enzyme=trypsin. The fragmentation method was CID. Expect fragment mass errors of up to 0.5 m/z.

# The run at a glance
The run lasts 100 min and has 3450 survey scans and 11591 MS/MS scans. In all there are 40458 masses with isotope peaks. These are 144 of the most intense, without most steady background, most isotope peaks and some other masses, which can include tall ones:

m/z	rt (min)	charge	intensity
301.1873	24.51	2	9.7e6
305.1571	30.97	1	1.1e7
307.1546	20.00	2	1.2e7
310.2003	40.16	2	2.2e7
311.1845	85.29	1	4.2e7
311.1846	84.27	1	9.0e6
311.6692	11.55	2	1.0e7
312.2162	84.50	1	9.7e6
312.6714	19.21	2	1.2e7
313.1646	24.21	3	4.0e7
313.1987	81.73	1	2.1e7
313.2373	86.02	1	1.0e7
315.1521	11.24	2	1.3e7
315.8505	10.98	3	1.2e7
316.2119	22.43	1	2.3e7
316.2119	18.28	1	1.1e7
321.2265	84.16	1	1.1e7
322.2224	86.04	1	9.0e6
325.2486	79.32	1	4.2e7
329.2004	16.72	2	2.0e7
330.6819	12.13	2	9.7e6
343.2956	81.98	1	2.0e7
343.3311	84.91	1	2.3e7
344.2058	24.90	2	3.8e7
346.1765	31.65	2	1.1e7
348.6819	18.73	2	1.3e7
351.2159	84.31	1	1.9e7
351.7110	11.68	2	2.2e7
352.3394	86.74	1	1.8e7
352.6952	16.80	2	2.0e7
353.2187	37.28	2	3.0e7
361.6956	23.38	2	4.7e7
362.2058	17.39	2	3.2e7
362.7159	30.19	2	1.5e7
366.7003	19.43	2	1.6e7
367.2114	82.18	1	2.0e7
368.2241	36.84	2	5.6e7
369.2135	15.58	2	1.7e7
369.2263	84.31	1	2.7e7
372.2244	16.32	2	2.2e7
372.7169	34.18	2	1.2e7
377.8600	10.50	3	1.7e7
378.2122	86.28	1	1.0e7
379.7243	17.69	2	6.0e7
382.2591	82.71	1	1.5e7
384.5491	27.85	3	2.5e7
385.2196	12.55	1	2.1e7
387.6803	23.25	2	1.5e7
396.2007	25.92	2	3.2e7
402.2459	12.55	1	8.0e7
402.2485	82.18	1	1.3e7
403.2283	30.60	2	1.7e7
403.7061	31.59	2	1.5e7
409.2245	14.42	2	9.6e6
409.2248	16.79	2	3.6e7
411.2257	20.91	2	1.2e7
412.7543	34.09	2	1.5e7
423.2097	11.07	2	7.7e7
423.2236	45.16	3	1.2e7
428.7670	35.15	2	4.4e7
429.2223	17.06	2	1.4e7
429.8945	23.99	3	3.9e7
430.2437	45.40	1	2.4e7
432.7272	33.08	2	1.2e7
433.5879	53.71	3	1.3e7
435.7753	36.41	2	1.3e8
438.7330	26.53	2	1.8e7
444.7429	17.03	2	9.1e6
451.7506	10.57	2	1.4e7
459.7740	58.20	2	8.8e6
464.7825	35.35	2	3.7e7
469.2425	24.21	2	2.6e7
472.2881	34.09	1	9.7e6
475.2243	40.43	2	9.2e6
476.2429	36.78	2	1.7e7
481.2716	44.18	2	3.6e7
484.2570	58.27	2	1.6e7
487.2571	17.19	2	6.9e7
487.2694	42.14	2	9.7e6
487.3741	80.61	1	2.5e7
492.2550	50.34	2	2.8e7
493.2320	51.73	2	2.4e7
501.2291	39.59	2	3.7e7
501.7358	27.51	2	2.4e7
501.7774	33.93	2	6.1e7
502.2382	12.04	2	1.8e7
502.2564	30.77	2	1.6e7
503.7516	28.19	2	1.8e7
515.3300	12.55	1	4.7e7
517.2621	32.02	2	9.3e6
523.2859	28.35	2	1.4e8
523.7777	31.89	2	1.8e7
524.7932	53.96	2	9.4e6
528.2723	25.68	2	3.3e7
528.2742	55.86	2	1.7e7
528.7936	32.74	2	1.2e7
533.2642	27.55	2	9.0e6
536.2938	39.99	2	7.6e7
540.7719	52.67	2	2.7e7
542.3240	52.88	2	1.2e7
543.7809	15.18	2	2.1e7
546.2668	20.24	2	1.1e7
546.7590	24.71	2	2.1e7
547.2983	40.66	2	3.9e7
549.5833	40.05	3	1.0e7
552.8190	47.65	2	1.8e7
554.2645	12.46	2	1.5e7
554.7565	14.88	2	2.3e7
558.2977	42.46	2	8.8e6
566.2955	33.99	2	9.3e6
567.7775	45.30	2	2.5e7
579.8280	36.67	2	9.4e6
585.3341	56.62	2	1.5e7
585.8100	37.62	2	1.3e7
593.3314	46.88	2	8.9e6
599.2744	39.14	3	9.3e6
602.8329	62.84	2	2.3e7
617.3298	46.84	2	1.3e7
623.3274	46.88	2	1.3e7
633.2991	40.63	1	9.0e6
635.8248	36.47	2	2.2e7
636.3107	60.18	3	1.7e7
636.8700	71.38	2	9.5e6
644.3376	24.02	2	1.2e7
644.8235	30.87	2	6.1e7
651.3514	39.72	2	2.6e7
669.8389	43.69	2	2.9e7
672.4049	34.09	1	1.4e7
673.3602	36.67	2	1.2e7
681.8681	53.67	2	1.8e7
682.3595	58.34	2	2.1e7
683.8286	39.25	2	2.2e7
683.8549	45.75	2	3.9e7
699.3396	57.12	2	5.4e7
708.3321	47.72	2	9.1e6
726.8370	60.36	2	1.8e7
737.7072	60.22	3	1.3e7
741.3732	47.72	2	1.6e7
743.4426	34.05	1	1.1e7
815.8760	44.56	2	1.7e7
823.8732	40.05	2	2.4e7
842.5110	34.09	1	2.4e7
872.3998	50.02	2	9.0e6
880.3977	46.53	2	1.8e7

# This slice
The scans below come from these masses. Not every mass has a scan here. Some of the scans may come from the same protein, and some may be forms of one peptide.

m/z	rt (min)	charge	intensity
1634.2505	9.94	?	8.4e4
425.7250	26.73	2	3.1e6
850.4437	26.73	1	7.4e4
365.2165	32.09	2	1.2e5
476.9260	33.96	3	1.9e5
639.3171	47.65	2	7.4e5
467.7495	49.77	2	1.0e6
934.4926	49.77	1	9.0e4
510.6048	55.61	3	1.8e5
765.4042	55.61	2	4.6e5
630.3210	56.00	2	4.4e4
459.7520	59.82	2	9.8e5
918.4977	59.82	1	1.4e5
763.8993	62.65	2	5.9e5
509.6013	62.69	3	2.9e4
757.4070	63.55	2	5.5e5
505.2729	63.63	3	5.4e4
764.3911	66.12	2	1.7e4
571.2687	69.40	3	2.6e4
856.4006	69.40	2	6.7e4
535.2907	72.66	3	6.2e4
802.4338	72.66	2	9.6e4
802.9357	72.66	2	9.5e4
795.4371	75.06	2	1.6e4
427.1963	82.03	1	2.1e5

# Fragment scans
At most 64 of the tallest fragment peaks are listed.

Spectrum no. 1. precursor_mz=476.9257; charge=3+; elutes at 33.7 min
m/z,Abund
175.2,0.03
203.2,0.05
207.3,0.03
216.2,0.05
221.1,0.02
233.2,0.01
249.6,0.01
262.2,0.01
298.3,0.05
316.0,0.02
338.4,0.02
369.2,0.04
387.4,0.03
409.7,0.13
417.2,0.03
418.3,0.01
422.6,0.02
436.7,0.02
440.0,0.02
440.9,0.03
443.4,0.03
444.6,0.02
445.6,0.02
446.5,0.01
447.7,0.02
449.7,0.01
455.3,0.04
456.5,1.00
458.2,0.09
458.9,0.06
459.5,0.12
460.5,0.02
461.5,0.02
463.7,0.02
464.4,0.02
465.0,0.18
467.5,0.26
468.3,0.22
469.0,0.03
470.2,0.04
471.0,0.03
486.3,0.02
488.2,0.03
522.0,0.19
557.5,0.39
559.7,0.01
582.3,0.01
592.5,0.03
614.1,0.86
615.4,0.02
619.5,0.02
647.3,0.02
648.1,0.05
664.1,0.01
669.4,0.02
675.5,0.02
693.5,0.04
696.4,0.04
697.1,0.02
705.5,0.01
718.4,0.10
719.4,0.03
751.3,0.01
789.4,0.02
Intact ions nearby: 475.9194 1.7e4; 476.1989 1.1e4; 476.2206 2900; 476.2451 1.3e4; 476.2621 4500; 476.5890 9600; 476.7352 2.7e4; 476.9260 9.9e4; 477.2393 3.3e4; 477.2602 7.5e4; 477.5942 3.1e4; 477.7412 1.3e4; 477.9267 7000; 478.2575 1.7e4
Proposed sequence: TTLAAQM[Oxidation]IHAISR, 99%
Protein: Phenylalanine--tRNA ligase beta subunit (pheT, A0A1M5ZK44, Butyrivibrio fibrisolvens)
Identified fragments:
b2 203.2
b3-H2O 298.3
b4-H2O 369.2
b4 387.4
y11+++ 409.7
b5 458.2
y8++ 486.3
y9++ 522.0
y10++ 557.5
y11++ 614.1
y6 696.4

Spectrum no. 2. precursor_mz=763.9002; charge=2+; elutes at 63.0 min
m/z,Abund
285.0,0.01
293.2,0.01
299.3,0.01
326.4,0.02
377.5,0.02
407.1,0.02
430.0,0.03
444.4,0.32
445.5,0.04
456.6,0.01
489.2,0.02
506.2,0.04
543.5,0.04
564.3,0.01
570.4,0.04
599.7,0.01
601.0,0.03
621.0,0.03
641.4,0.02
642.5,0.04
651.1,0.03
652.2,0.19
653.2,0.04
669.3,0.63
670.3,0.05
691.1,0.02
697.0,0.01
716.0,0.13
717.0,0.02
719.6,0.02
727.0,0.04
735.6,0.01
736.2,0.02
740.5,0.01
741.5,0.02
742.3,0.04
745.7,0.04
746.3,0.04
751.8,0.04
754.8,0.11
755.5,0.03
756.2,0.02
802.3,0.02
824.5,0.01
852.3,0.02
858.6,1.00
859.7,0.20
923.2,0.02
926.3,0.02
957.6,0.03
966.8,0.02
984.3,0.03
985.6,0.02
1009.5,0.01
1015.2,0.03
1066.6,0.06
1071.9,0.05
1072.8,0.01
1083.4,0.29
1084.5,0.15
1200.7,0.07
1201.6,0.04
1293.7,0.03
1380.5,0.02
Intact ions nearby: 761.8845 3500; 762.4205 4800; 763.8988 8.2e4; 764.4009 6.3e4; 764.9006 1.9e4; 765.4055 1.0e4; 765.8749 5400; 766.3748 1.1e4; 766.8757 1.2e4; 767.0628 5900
Proposed sequence: YYENVPAFVPLSK, 99%
Protein: Phenylalanine--tRNA ligase beta subunit (pheT, A0A1M5ZK44, Butyrivibrio fibrisolvens)
Identified fragments:
y8++ 430.0
y4 444.4
y4 isotope 445.5
y5 543.5
b4 570.4
y11++ 601.0
a5 641.4
b5-NH3 652.2
b5-NH3 isotope 653.2
b5 669.3
b5 isotope 670.3
prec-H2O++ 754.8
y8 858.6
y8 isotope 859.7
y9 957.6
b8 984.3
b9-NH3 1066.6
b9 1083.4
b9 isotope 1084.5
y11 1200.7
y11 isotope 1201.6
b11 1293.7

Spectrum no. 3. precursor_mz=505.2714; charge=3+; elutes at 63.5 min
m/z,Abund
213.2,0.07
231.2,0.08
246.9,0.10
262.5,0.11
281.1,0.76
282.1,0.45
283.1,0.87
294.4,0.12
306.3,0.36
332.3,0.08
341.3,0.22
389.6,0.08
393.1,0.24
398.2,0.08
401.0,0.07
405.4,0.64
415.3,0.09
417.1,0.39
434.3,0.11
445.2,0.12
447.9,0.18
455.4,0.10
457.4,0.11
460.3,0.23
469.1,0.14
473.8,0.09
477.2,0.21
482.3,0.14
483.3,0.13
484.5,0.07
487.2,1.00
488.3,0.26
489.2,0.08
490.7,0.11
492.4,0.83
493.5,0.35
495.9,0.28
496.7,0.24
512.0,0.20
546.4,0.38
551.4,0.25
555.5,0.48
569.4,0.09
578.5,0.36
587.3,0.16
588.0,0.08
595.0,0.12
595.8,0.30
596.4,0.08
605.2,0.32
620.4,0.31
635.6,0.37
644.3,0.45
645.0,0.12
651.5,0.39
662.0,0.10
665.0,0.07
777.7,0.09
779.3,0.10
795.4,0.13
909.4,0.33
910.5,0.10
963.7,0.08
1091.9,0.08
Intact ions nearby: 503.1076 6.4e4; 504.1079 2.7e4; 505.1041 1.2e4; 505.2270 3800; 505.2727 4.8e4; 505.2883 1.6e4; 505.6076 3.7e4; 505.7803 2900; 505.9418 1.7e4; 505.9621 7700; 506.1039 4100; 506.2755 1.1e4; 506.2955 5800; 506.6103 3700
Proposed sequence: ILNPINEDLSVMR, 99%
Protein: Phenylalanine--tRNA ligase beta subunit (pheT, A0A1M5ZK44, Butyrivibrio fibrisolvens)
Identified fragments:
y4++ 246.9
y2 306.3
b3 341.3
y3 405.4
b8++ 455.4
y8++ 482.3
y4 492.4
y4 isotope 493.5
b9++ 512.0
b10-H2O++ 546.4
b5 551.4
b10++ 555.5
y10++ or y5-H2O 587.3
b11-H2O++ 595.8
y5 or b11++ 605.2
y11++ 644.3
b8 909.4
b8 isotope 910.5
y8 963.7

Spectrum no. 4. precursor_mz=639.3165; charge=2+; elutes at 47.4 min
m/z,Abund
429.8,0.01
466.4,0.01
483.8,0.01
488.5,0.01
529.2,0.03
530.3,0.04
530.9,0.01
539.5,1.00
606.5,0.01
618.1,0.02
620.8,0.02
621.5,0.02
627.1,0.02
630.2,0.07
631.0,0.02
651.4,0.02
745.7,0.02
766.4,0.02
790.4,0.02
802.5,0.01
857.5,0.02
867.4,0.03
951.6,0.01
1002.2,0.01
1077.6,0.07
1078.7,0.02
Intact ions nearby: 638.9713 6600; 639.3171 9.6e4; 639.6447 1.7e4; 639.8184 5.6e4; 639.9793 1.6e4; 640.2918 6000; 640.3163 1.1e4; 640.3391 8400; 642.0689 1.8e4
Proposed sequence: SLPLTDYPDEK, 99%
Protein: Phenylalanine--tRNA ligase beta subunit (pheT, A0A1M5ZK44, Butyrivibrio fibrisolvens)
Identified fragments:
y9-H2O++ 530.3
y9++ 539.5
prec-H2O++ 630.2
y5 651.4
y7 867.4
y9 1077.6
y9 isotope 1078.7

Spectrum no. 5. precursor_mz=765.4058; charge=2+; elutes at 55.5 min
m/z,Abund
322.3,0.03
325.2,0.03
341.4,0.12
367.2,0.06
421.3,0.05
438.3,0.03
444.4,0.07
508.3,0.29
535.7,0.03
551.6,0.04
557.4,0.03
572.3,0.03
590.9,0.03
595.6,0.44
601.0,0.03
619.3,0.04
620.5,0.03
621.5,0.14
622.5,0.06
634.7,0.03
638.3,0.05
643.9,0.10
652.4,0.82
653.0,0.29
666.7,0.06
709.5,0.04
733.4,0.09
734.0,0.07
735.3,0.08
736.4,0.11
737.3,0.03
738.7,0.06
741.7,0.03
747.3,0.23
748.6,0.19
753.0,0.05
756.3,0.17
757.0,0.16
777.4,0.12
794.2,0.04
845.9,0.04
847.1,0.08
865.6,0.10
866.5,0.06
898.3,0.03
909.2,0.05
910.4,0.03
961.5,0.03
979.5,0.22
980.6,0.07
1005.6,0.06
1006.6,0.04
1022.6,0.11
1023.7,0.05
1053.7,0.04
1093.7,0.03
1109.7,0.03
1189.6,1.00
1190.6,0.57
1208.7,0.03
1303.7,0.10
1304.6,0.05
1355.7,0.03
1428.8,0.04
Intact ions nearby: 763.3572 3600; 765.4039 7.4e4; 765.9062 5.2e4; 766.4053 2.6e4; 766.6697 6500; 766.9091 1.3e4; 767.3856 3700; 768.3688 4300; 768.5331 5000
Relative to scan 3, the neutral mass is about 16.00 Da heavier. Recurring here: that scan's b3. Shifted by that mass, divided by the ion's charge: scan 3's y2 to 322.3, y4 to 508.3, y8 to 979.5, y11++ to 652.4.
Proposed sequence: ILNPINEDLSVM[Oxidation]R, 99%
Protein: Phenylalanine--tRNA ligase beta subunit (pheT, A0A1M5ZK44, Butyrivibrio fibrisolvens)
Identified fragments:
y2 322.3
b3 341.4
b4 438.3
y4 508.3
y10++ 595.6
y5 621.5
y5 isotope 622.5
y11++ 652.4
y6 736.4
y6 isotope 737.3
prec-H2O++ 756.3
b7-NH3 777.4
y7 865.6
y7 isotope 866.5
y8-H2O 961.5
y8 979.5
y8 isotope 980.6
b9-NH3 1005.6
b9-NH3 isotope 1006.6
b9 1022.6
b9 isotope 1023.7
b10 1109.7
y10 1189.6
y10 isotope 1190.6
b11 1208.7
y11 1303.7
y11 isotope 1304.6
b12 1355.7

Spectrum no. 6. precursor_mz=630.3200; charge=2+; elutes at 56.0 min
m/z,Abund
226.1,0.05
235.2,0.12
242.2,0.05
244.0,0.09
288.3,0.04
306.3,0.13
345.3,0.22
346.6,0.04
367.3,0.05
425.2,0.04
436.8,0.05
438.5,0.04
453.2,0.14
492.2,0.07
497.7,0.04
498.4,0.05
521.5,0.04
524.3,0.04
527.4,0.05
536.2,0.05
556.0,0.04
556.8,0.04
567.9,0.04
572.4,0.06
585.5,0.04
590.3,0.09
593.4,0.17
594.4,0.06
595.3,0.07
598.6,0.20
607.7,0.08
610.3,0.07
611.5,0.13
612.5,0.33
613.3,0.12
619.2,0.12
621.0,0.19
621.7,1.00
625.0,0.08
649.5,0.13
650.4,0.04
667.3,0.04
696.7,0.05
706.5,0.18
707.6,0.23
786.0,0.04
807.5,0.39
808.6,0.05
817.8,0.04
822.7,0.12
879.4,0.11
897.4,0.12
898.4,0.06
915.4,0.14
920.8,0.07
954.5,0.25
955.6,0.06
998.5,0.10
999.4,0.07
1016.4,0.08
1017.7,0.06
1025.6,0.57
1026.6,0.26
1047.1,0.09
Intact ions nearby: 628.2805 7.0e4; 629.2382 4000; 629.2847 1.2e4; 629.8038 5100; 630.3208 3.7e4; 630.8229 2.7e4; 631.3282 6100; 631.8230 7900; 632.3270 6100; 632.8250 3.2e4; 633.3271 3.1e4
Proposed sequence: SM[Oxidation]AFTITFTPK, 99%
Protein: Phenylalanine--tRNA ligase beta subunit (pheT, A0A1M5ZK44, Butyrivibrio fibrisolvens)
Identified fragments:
y2-H2O 226.1
b2 235.2
b3 306.3
y3 345.3
a4 425.2
b4 453.2
y4 492.2
b5-H2O 536.2
y5 593.4
y5 isotope 594.4
prec-H2O++ 621.7
b6 667.3
y6 706.5
y7 807.5
y7 isotope 808.6
b8-H2O 897.4
b8-H2O isotope 898.4
b8 915.4
y8 954.5
y8 isotope 955.6
b9-H2O 998.5
b9-H2O isotope 999.4
b9 1016.4
y9 1025.6
y9 isotope 1026.6

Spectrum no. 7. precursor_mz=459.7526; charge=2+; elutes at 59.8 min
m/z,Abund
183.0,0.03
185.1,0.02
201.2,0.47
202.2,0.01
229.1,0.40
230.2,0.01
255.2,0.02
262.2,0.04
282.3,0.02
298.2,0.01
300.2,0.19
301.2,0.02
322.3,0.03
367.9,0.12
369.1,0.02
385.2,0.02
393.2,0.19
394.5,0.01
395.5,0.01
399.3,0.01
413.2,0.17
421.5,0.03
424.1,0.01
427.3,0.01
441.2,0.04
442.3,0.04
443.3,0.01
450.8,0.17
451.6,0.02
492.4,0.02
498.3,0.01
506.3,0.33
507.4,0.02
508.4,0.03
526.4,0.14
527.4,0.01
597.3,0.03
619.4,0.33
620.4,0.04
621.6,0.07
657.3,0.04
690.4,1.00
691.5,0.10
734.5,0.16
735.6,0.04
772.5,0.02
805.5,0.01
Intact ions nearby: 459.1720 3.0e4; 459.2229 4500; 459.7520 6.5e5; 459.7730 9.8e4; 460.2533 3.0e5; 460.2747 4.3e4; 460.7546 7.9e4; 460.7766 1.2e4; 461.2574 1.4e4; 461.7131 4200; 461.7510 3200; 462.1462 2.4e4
Proposed sequence: DLALIMDK, 99%
Protein: Phenylalanine--tRNA ligase beta subunit (pheT, A0A1M5ZK44, Butyrivibrio fibrisolvens)
Identified fragments:
a2 201.2
b2 229.1
y2 262.2
b3-H2O 282.3
b3 300.2
y3 393.2
b4 413.2
prec-H2O++ 450.8
y4 506.3
y4 isotope 507.4
b5-H2O 508.4
b5 526.4
b5 isotope 527.4
y5 619.4
y5 isotope 620.4
b6 657.3
y6 690.4
y6 isotope 691.5
b7 772.5

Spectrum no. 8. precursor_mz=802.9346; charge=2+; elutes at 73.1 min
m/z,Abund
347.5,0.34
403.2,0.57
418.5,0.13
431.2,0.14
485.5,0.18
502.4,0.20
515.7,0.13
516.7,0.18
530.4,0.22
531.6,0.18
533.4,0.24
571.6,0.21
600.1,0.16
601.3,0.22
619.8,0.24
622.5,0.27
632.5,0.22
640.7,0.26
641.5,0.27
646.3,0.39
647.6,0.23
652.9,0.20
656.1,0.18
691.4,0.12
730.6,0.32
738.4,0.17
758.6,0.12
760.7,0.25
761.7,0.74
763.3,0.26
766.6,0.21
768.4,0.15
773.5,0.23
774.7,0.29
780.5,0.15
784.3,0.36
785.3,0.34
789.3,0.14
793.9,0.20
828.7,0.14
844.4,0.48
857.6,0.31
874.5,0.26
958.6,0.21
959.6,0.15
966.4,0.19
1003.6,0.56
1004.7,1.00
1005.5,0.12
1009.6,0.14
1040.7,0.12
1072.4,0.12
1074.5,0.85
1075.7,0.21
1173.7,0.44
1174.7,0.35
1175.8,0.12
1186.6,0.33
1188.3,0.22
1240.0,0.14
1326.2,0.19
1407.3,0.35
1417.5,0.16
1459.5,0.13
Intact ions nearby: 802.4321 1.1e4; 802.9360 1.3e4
Proposed sequence: VPAYVAELDLDALSK at M+1, 99%
Protein: Phenylalanine--tRNA ligase beta subunit (pheT, A0A1M5ZK44, Butyrivibrio fibrisolvens)
Identified fragments:
y3 347.5
a4 403.2
b4 431.2
a5 or y9++ 502.4
b5 530.4
y5 533.4
b6 601.3
y6 646.3
b7 730.6
y7 761.7
y8 874.5
b9 958.6
b9 isotope 959.6
y9 1003.6
y10 1074.5
y10 isotope 1075.7
y11 1173.7
y11 isotope 1174.7
b11 1186.6

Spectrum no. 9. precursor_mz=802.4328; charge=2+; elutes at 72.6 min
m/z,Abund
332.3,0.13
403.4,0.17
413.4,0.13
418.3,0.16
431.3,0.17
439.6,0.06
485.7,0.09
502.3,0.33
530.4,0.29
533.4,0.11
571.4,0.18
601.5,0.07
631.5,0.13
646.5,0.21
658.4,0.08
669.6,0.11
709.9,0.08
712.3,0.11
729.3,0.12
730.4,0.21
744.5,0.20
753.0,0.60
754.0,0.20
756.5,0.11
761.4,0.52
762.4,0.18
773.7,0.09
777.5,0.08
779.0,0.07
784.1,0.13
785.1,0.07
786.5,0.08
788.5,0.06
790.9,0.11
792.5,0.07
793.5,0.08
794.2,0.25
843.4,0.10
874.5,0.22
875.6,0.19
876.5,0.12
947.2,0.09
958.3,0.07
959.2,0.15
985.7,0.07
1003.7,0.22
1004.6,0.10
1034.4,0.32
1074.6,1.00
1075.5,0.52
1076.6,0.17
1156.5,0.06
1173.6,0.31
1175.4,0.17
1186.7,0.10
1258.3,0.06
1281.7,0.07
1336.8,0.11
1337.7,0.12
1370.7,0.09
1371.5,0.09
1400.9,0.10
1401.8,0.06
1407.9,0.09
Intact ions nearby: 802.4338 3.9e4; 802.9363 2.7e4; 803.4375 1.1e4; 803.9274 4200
Proposed sequence: VPAYVAELDLDALSK, 99%
Protein: Phenylalanine--tRNA ligase beta subunit (pheT, A0A1M5ZK44, Butyrivibrio fibrisolvens)
Identified fragments:
y4 418.3
b4 431.3
y9++ 502.3
b5 530.4
y5 533.4
b6 601.5
y6 646.5
b7-H2O 712.3
b7 730.4
y14++ 753.0
y7 761.4
y7 isotope 762.4
prec-H2O++ 793.5
b8 843.4
y8 874.5
y10 1074.6
y10 isotope 1075.5
y11 1173.6
b11 1186.7
y12 1336.8
y12 isotope 1337.7
b13 1370.7
y13 1407.9

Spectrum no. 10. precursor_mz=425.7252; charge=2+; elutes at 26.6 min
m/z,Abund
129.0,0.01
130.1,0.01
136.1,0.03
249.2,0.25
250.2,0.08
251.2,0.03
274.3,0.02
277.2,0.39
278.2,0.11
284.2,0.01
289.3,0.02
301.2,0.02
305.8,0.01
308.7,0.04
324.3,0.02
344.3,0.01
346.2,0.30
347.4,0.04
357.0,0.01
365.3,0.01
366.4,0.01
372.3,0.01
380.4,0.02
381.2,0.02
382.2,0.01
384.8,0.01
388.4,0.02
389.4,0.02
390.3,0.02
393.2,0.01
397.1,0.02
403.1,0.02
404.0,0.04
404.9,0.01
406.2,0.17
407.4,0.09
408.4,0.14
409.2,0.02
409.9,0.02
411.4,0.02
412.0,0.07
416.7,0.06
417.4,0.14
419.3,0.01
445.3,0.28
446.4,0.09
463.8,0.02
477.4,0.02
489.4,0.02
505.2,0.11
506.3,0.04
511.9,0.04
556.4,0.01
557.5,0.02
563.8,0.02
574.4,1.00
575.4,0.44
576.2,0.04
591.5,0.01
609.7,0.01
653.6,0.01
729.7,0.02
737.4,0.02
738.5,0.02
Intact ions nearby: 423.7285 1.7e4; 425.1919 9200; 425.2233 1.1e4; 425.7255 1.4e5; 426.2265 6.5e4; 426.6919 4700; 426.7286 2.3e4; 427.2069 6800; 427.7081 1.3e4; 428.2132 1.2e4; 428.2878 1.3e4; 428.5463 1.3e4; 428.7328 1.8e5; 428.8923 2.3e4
Proposed sequence: LYEVGNR, 85%
Protein: Phenylalanine--tRNA ligase beta subunit (pheT, A0A1M5ZK44, Butyrivibrio fibrisolvens)
Identified fragments:
immonium Y 136.1
a2 249.2
b2 277.2
y2 289.3
y3 346.2
b3 406.2
y4 445.3
y4 isotope 446.4
b4 505.2
b4 isotope 506.3
y5 574.4
y5 isotope 575.4

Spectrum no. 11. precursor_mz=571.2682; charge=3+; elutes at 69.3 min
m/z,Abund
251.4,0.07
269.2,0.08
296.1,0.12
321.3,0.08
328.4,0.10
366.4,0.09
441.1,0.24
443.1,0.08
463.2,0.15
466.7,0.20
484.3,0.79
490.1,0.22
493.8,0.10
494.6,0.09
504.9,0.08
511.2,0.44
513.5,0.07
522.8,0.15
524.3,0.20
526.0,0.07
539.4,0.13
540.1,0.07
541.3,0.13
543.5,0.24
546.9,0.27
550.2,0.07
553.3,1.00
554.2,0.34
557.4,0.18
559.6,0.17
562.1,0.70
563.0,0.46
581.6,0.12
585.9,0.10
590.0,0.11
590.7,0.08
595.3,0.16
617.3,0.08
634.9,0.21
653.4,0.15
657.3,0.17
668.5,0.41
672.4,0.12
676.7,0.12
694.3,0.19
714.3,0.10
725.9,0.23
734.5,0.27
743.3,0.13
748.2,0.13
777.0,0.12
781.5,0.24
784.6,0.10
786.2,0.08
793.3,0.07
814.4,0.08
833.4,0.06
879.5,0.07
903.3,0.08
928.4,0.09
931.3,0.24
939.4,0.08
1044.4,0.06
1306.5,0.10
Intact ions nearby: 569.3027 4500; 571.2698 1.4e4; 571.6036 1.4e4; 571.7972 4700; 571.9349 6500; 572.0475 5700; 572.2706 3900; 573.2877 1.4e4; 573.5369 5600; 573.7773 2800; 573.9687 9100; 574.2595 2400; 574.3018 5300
Proposed sequence: DEELTDEVISGYVDK, 99%
Protein: Phenylalanine--tRNA ligase beta subunit (pheT, A0A1M5ZK44, Butyrivibrio fibrisolvens)
Identified fragments:
y8++ 441.1
b8++ 466.7
b9++ 522.8
y4 524.3
b10-H2O++ 557.4
b11-H2O++ 585.9
y6 668.5
b12++ 676.7
y13++ 734.5
y7 781.5
b7-H2O 814.4
b8 931.3
b9 1044.4

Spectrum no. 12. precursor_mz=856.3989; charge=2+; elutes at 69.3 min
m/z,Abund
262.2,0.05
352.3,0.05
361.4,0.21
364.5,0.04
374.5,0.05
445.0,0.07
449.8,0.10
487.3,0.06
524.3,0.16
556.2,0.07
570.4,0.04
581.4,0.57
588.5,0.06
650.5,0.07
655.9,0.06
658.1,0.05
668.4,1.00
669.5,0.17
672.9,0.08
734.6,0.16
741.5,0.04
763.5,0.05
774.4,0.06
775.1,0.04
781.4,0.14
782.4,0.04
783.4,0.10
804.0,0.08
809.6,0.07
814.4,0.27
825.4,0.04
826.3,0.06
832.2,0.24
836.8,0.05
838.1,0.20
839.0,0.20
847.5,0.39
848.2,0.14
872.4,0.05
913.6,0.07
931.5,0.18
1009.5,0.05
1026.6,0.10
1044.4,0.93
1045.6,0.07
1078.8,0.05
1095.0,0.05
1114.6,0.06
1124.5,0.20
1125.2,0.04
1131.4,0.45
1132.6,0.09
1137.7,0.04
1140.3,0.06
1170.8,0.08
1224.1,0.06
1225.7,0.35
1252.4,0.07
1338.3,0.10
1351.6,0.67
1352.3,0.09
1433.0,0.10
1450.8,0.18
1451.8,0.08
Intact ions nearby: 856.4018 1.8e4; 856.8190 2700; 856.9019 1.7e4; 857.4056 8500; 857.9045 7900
The same neutral mass as scan 11, in a different charge state and at about the same time. The peaks in common include that scan's b8, b9, y4, y6, y7 and y13++.
Proposed sequence: DEELTDEVISGYVDK, 99%
Protein: Phenylalanine--tRNA ligase beta subunit (pheT, A0A1M5ZK44, Butyrivibrio fibrisolvens)
Identified fragments:
y2 262.2
y3 361.4
b4 487.3
y4 524.3
b5-H2O 570.4
y5 581.4
b5 588.5
y6 668.4
y6 isotope 669.5
y13++ 734.6
y7-H2O 763.5
y7 781.4
y7 isotope 782.4
b7-H2O 814.4
b7 832.2
prec-H2O++ 847.5
prec-NH3++ 848.2
b8-H2O 913.6
b8 931.5
y9 1009.5
b9-H2O 1026.6
b9 1044.4
b9 isotope 1045.6
y10 1124.5
b10 1131.4
y11 1225.7
b12 1351.6
b13 1450.8
b13 isotope 1451.8

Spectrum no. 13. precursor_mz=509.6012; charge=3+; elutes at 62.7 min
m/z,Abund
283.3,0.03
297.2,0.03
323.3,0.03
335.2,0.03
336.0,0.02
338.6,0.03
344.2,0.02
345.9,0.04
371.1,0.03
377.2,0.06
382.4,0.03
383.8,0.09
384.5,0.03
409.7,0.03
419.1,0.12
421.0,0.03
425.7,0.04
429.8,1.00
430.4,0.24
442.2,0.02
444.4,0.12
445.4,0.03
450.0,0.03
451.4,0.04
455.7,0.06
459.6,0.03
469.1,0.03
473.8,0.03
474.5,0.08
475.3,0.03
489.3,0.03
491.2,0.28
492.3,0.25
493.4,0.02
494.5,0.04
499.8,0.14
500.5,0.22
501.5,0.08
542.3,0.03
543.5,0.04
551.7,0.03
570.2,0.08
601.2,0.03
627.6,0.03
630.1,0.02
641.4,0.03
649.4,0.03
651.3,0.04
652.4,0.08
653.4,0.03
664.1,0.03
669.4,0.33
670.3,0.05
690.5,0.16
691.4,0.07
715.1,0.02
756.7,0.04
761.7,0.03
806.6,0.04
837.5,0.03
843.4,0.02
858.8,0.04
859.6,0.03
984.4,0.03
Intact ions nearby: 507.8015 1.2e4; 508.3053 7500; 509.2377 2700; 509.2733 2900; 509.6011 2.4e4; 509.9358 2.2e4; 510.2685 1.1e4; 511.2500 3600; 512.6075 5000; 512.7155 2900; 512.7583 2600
Same neutral mass as scan 2, at another charge and at about the same time. Recurring here: scan 2's b4, b5, b8, y4, y5 and y8++.
Proposed sequence: YYENVPAFVPLSK, 99%
Protein: Phenylalanine--tRNA ligase beta subunit (pheT, A0A1M5ZK44, Butyrivibrio fibrisolvens)
Identified fragments:
y6++ 345.9
b6++ 383.8
b7++ 419.1
y8++ 429.8
y4 444.4
y4 isotope 445.4
y5 543.5
b4 570.2
b5-NH3 652.4
b5-NH3 isotope 653.4
b5 669.4
b5 isotope 670.3
y6 690.5
y6 isotope 691.4
y7 761.7
b7 837.5
b8 984.4

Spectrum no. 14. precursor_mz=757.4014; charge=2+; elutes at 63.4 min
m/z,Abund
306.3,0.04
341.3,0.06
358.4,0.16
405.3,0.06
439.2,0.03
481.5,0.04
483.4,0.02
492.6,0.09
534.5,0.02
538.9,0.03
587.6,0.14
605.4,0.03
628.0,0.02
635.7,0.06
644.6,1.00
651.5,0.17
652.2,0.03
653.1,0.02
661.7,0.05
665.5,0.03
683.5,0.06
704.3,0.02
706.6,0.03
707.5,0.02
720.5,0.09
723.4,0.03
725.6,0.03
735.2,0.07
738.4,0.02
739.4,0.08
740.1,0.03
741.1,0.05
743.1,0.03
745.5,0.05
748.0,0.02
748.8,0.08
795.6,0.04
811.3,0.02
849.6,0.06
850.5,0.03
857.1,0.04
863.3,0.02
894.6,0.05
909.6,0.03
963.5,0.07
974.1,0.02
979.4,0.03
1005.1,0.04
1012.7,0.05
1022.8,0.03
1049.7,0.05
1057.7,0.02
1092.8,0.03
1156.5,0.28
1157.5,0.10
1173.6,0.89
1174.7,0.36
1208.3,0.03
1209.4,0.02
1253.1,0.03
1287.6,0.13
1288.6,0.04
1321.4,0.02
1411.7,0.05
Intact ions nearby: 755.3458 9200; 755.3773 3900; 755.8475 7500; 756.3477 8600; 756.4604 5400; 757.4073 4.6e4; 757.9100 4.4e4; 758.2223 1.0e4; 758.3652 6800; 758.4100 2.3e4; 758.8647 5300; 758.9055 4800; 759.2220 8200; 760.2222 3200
The same neutral mass as scan 3, in a different charge state and at about the same time. Shared peaks include that scan's b3, b8, y2, y3, y4, y8 and y11++.
Proposed sequence: ILNPINEDLSVMR, 90%
Protein: Phenylalanine--tRNA ligase beta subunit (pheT, A0A1M5ZK44, Butyrivibrio fibrisolvens)
Identified fragments:
y2 306.3
b3 341.3
y3 405.3
y4 492.6
b5-NH3 534.5
y9++ 538.9
y10++ 587.6
y5 605.4
y11++ 644.6
b6 665.5
y6 720.5
y7 849.6
y7 isotope 850.5
b8 909.6
y8 963.5
y10-NH3 1156.5
y10-NH3 isotope 1157.5
y10 1173.6
y10 isotope 1174.7
y11 1287.6
y11 isotope 1288.6

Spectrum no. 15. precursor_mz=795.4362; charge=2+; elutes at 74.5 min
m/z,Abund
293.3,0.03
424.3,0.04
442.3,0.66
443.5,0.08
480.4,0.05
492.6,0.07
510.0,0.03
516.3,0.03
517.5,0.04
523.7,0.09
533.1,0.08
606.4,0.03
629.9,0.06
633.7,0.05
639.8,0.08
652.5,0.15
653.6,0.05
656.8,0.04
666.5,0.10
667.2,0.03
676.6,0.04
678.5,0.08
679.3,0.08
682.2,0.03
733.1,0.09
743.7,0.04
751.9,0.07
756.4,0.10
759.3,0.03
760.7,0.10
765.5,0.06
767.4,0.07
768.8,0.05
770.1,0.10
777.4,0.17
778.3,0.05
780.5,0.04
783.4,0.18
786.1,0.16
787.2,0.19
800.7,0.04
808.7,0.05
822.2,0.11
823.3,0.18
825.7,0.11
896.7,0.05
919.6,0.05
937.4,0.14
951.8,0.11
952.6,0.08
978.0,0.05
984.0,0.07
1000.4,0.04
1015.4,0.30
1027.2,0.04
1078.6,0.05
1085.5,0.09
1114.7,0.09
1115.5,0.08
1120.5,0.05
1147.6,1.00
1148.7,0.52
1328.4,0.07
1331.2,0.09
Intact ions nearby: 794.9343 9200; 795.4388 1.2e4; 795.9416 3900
Proposed sequence: LFDVYEGLPIPPTK at M+1, 99%
Protein: Phenylalanine--tRNA ligase beta subunit (pheT, A0A1M5ZK44, Butyrivibrio fibrisolvens)
Identified fragments:
y4-H2O 424.3
y4 442.3
y4 isotope 443.5
y6 652.5
y6 isotope 653.6
y7 765.5
b6 767.4
prec-H2O++ 786.1
b8-H2O 919.6
b8 937.4
y9 951.8
y10 1114.7
y10 isotope 1115.5
b10 1147.6
b10 isotope 1148.7

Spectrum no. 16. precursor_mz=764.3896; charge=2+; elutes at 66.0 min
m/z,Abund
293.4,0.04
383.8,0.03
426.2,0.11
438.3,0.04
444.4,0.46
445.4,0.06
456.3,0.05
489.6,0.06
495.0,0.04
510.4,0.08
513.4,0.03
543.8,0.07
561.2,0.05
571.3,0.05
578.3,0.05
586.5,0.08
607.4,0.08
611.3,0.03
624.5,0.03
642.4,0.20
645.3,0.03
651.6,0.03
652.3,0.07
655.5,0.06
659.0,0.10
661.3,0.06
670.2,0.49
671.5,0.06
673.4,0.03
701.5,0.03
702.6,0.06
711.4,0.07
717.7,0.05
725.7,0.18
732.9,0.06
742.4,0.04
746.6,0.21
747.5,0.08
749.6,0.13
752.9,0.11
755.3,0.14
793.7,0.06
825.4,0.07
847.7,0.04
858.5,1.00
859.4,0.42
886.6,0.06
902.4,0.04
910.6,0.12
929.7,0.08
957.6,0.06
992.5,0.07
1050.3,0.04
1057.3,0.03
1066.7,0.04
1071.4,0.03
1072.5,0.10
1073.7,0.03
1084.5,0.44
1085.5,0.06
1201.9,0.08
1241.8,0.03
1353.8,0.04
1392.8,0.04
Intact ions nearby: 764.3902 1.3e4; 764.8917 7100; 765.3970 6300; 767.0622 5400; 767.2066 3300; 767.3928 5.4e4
Relative to scan 2, this peptide measures about 0.98 Da heavier. The peaks in common include that scan's y4, y8 and y9.
Proposed sequence: YYEN[Deamidated]VPAFVPLSK, 99%
Protein: Phenylalanine--tRNA ligase beta subunit (pheT, A0A1M5ZK44, Butyrivibrio fibrisolvens)
Identified fragments:
y4-H2O 426.2
b3-H2O 438.3
y4 444.4
y4 isotope 445.4
b3 456.3
b4 571.3
a5 642.4
b5-H2O 652.3
b5 670.2
y6-NH3 673.4
prec-H2O++ 755.3
y8 858.5
y8 isotope 859.4
y9 957.6
y10 1072.5
b9 1084.5
b9 isotope 1085.5
y11 1201.9

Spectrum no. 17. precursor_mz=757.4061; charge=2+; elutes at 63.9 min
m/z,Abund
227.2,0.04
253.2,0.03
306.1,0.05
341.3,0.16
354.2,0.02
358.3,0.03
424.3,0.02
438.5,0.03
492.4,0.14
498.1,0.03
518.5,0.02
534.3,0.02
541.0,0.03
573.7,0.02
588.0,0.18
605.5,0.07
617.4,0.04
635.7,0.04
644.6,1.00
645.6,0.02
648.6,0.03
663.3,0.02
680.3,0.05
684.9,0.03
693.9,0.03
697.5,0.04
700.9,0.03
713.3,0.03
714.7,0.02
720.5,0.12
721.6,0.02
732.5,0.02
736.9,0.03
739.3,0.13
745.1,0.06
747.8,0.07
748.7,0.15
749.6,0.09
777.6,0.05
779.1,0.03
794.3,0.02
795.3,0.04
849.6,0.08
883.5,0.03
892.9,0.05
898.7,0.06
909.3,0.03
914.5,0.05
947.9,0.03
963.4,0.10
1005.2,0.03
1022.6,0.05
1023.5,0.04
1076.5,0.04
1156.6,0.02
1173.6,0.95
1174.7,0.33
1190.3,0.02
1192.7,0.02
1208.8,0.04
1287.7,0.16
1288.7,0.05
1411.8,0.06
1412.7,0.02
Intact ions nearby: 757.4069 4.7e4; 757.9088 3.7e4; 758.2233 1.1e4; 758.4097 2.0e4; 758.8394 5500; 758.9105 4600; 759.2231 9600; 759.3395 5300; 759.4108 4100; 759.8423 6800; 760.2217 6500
The same neutral mass as scan 3, in a different charge state and at about the same time. Shared peaks include scan 3's b3, y2, y4, y8 and y11++.
Proposed sequence: ILNPINEDLSVMR, 99%
Protein: Phenylalanine--tRNA ligase beta subunit (pheT, A0A1M5ZK44, Butyrivibrio fibrisolvens)
Identified fragments:
b2 227.2
y2 306.1
b3 341.3
b4 438.5
y4 492.4
b5-NH3 534.3
y5 605.5
y11++ 644.6
b6-NH3 648.6
y12++ 700.9
y6 720.5
y6 isotope 721.6
prec-H2O++ 748.7
b7-NH3 777.6
y7 849.6
y8 963.4
b9 1022.6
y9 1076.5
y10-NH3 1156.6
y10 1173.6
y10 isotope 1174.7
b11 1208.8
y11 1287.7
y11 isotope 1288.7

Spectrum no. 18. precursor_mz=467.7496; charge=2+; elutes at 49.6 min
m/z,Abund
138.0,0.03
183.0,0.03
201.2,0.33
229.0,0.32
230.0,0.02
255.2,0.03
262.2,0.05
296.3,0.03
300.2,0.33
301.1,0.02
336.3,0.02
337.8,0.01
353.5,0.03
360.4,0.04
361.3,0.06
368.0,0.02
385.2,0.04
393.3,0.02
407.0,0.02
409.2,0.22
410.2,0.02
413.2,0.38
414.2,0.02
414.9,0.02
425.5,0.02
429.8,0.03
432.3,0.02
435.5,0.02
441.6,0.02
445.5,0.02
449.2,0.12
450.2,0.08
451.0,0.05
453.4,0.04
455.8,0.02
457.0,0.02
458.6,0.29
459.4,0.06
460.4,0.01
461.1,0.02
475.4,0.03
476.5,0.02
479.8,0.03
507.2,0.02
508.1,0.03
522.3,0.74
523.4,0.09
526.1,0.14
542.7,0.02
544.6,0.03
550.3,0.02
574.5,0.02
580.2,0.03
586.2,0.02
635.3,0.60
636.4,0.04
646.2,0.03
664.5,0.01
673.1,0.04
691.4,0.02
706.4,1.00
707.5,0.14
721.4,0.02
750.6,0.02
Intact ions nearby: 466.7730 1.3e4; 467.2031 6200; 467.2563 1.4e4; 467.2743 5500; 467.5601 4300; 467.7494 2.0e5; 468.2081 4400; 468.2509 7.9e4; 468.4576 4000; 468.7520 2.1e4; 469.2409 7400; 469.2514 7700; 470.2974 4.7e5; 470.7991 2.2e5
Against scan 7, this peptide measures about 15.99 Da heavier. Shared peaks include that scan's b2, b3, b4, b5 and y2. Moved by the same mass: scan 7's y3 to 409.2, y4 to 522.3, y5 to 635.3, y6 to 706.4.
Proposed sequence: DLALIM[Oxidation]DK, 99%
Protein: Phenylalanine--tRNA ligase beta subunit (pheT, A0A1M5ZK44, Butyrivibrio fibrisolvens)
Identified fragments:
a2 201.2
b2 229.0
y2 262.2
b3 300.2
y3 409.2
y3 isotope 410.2
b4 413.2
b4 isotope 414.2
prec-H2O++ 458.6
y4 522.3
y4 isotope 523.4
b5 526.1
y5 635.3
y5 isotope 636.4
y6 706.4
y6 isotope 707.5

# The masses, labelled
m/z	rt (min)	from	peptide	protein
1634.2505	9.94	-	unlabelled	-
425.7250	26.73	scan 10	LYEVGNR	pheT
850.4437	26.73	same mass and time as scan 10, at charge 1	LYEVGNR	pheT
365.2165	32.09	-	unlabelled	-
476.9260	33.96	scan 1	TTLAAQM[Oxidation]IHAISR	pheT
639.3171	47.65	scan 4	SLPLTDYPDEK	pheT
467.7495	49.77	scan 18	DLALIM[Oxidation]DK	pheT
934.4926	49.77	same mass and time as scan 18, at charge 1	DLALIM[Oxidation]DK	pheT
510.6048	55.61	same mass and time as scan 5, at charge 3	ILNPINEDLSVM[Oxidation]R	pheT
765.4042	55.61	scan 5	ILNPINEDLSVM[Oxidation]R	pheT
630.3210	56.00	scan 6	SM[Oxidation]AFTITFTPK	pheT
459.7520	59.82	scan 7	DLALIMDK	pheT
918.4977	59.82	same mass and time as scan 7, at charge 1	DLALIMDK	pheT
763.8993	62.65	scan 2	YYENVPAFVPLSK	pheT
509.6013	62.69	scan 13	YYENVPAFVPLSK	pheT
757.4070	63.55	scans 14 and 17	ILNPINEDLSVMR	pheT
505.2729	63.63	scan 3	ILNPINEDLSVMR	pheT
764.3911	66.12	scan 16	YYEN[Deamidated]VPAFVPLSK	pheT
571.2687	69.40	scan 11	DEELTDEVISGYVDK	pheT
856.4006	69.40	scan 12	DEELTDEVISGYVDK	pheT
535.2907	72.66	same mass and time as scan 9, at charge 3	VPAYVAELDLDALSK	pheT
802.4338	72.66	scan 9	VPAYVAELDLDALSK	pheT
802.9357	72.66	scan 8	VPAYVAELDLDALSK at M+1	pheT
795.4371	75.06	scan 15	LFDVYEGLPIPPTK at M+1	pheT
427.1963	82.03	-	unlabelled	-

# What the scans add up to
- Scans 1, 2, 3, 4, 5, 6, 7, 8, 9, 10, 11, 12, 13, 14, 15, 16, 17 and 18: 10 peptides of Phenylalanine--tRNA ligase beta subunit (pheT, A0A1M5ZK44, Butyrivibrio fibrisolvens). These scans cover residues 555-580, 591-597, 602-612, 687-714, 721-728, 751-764 and 766-791 of its 806 residues.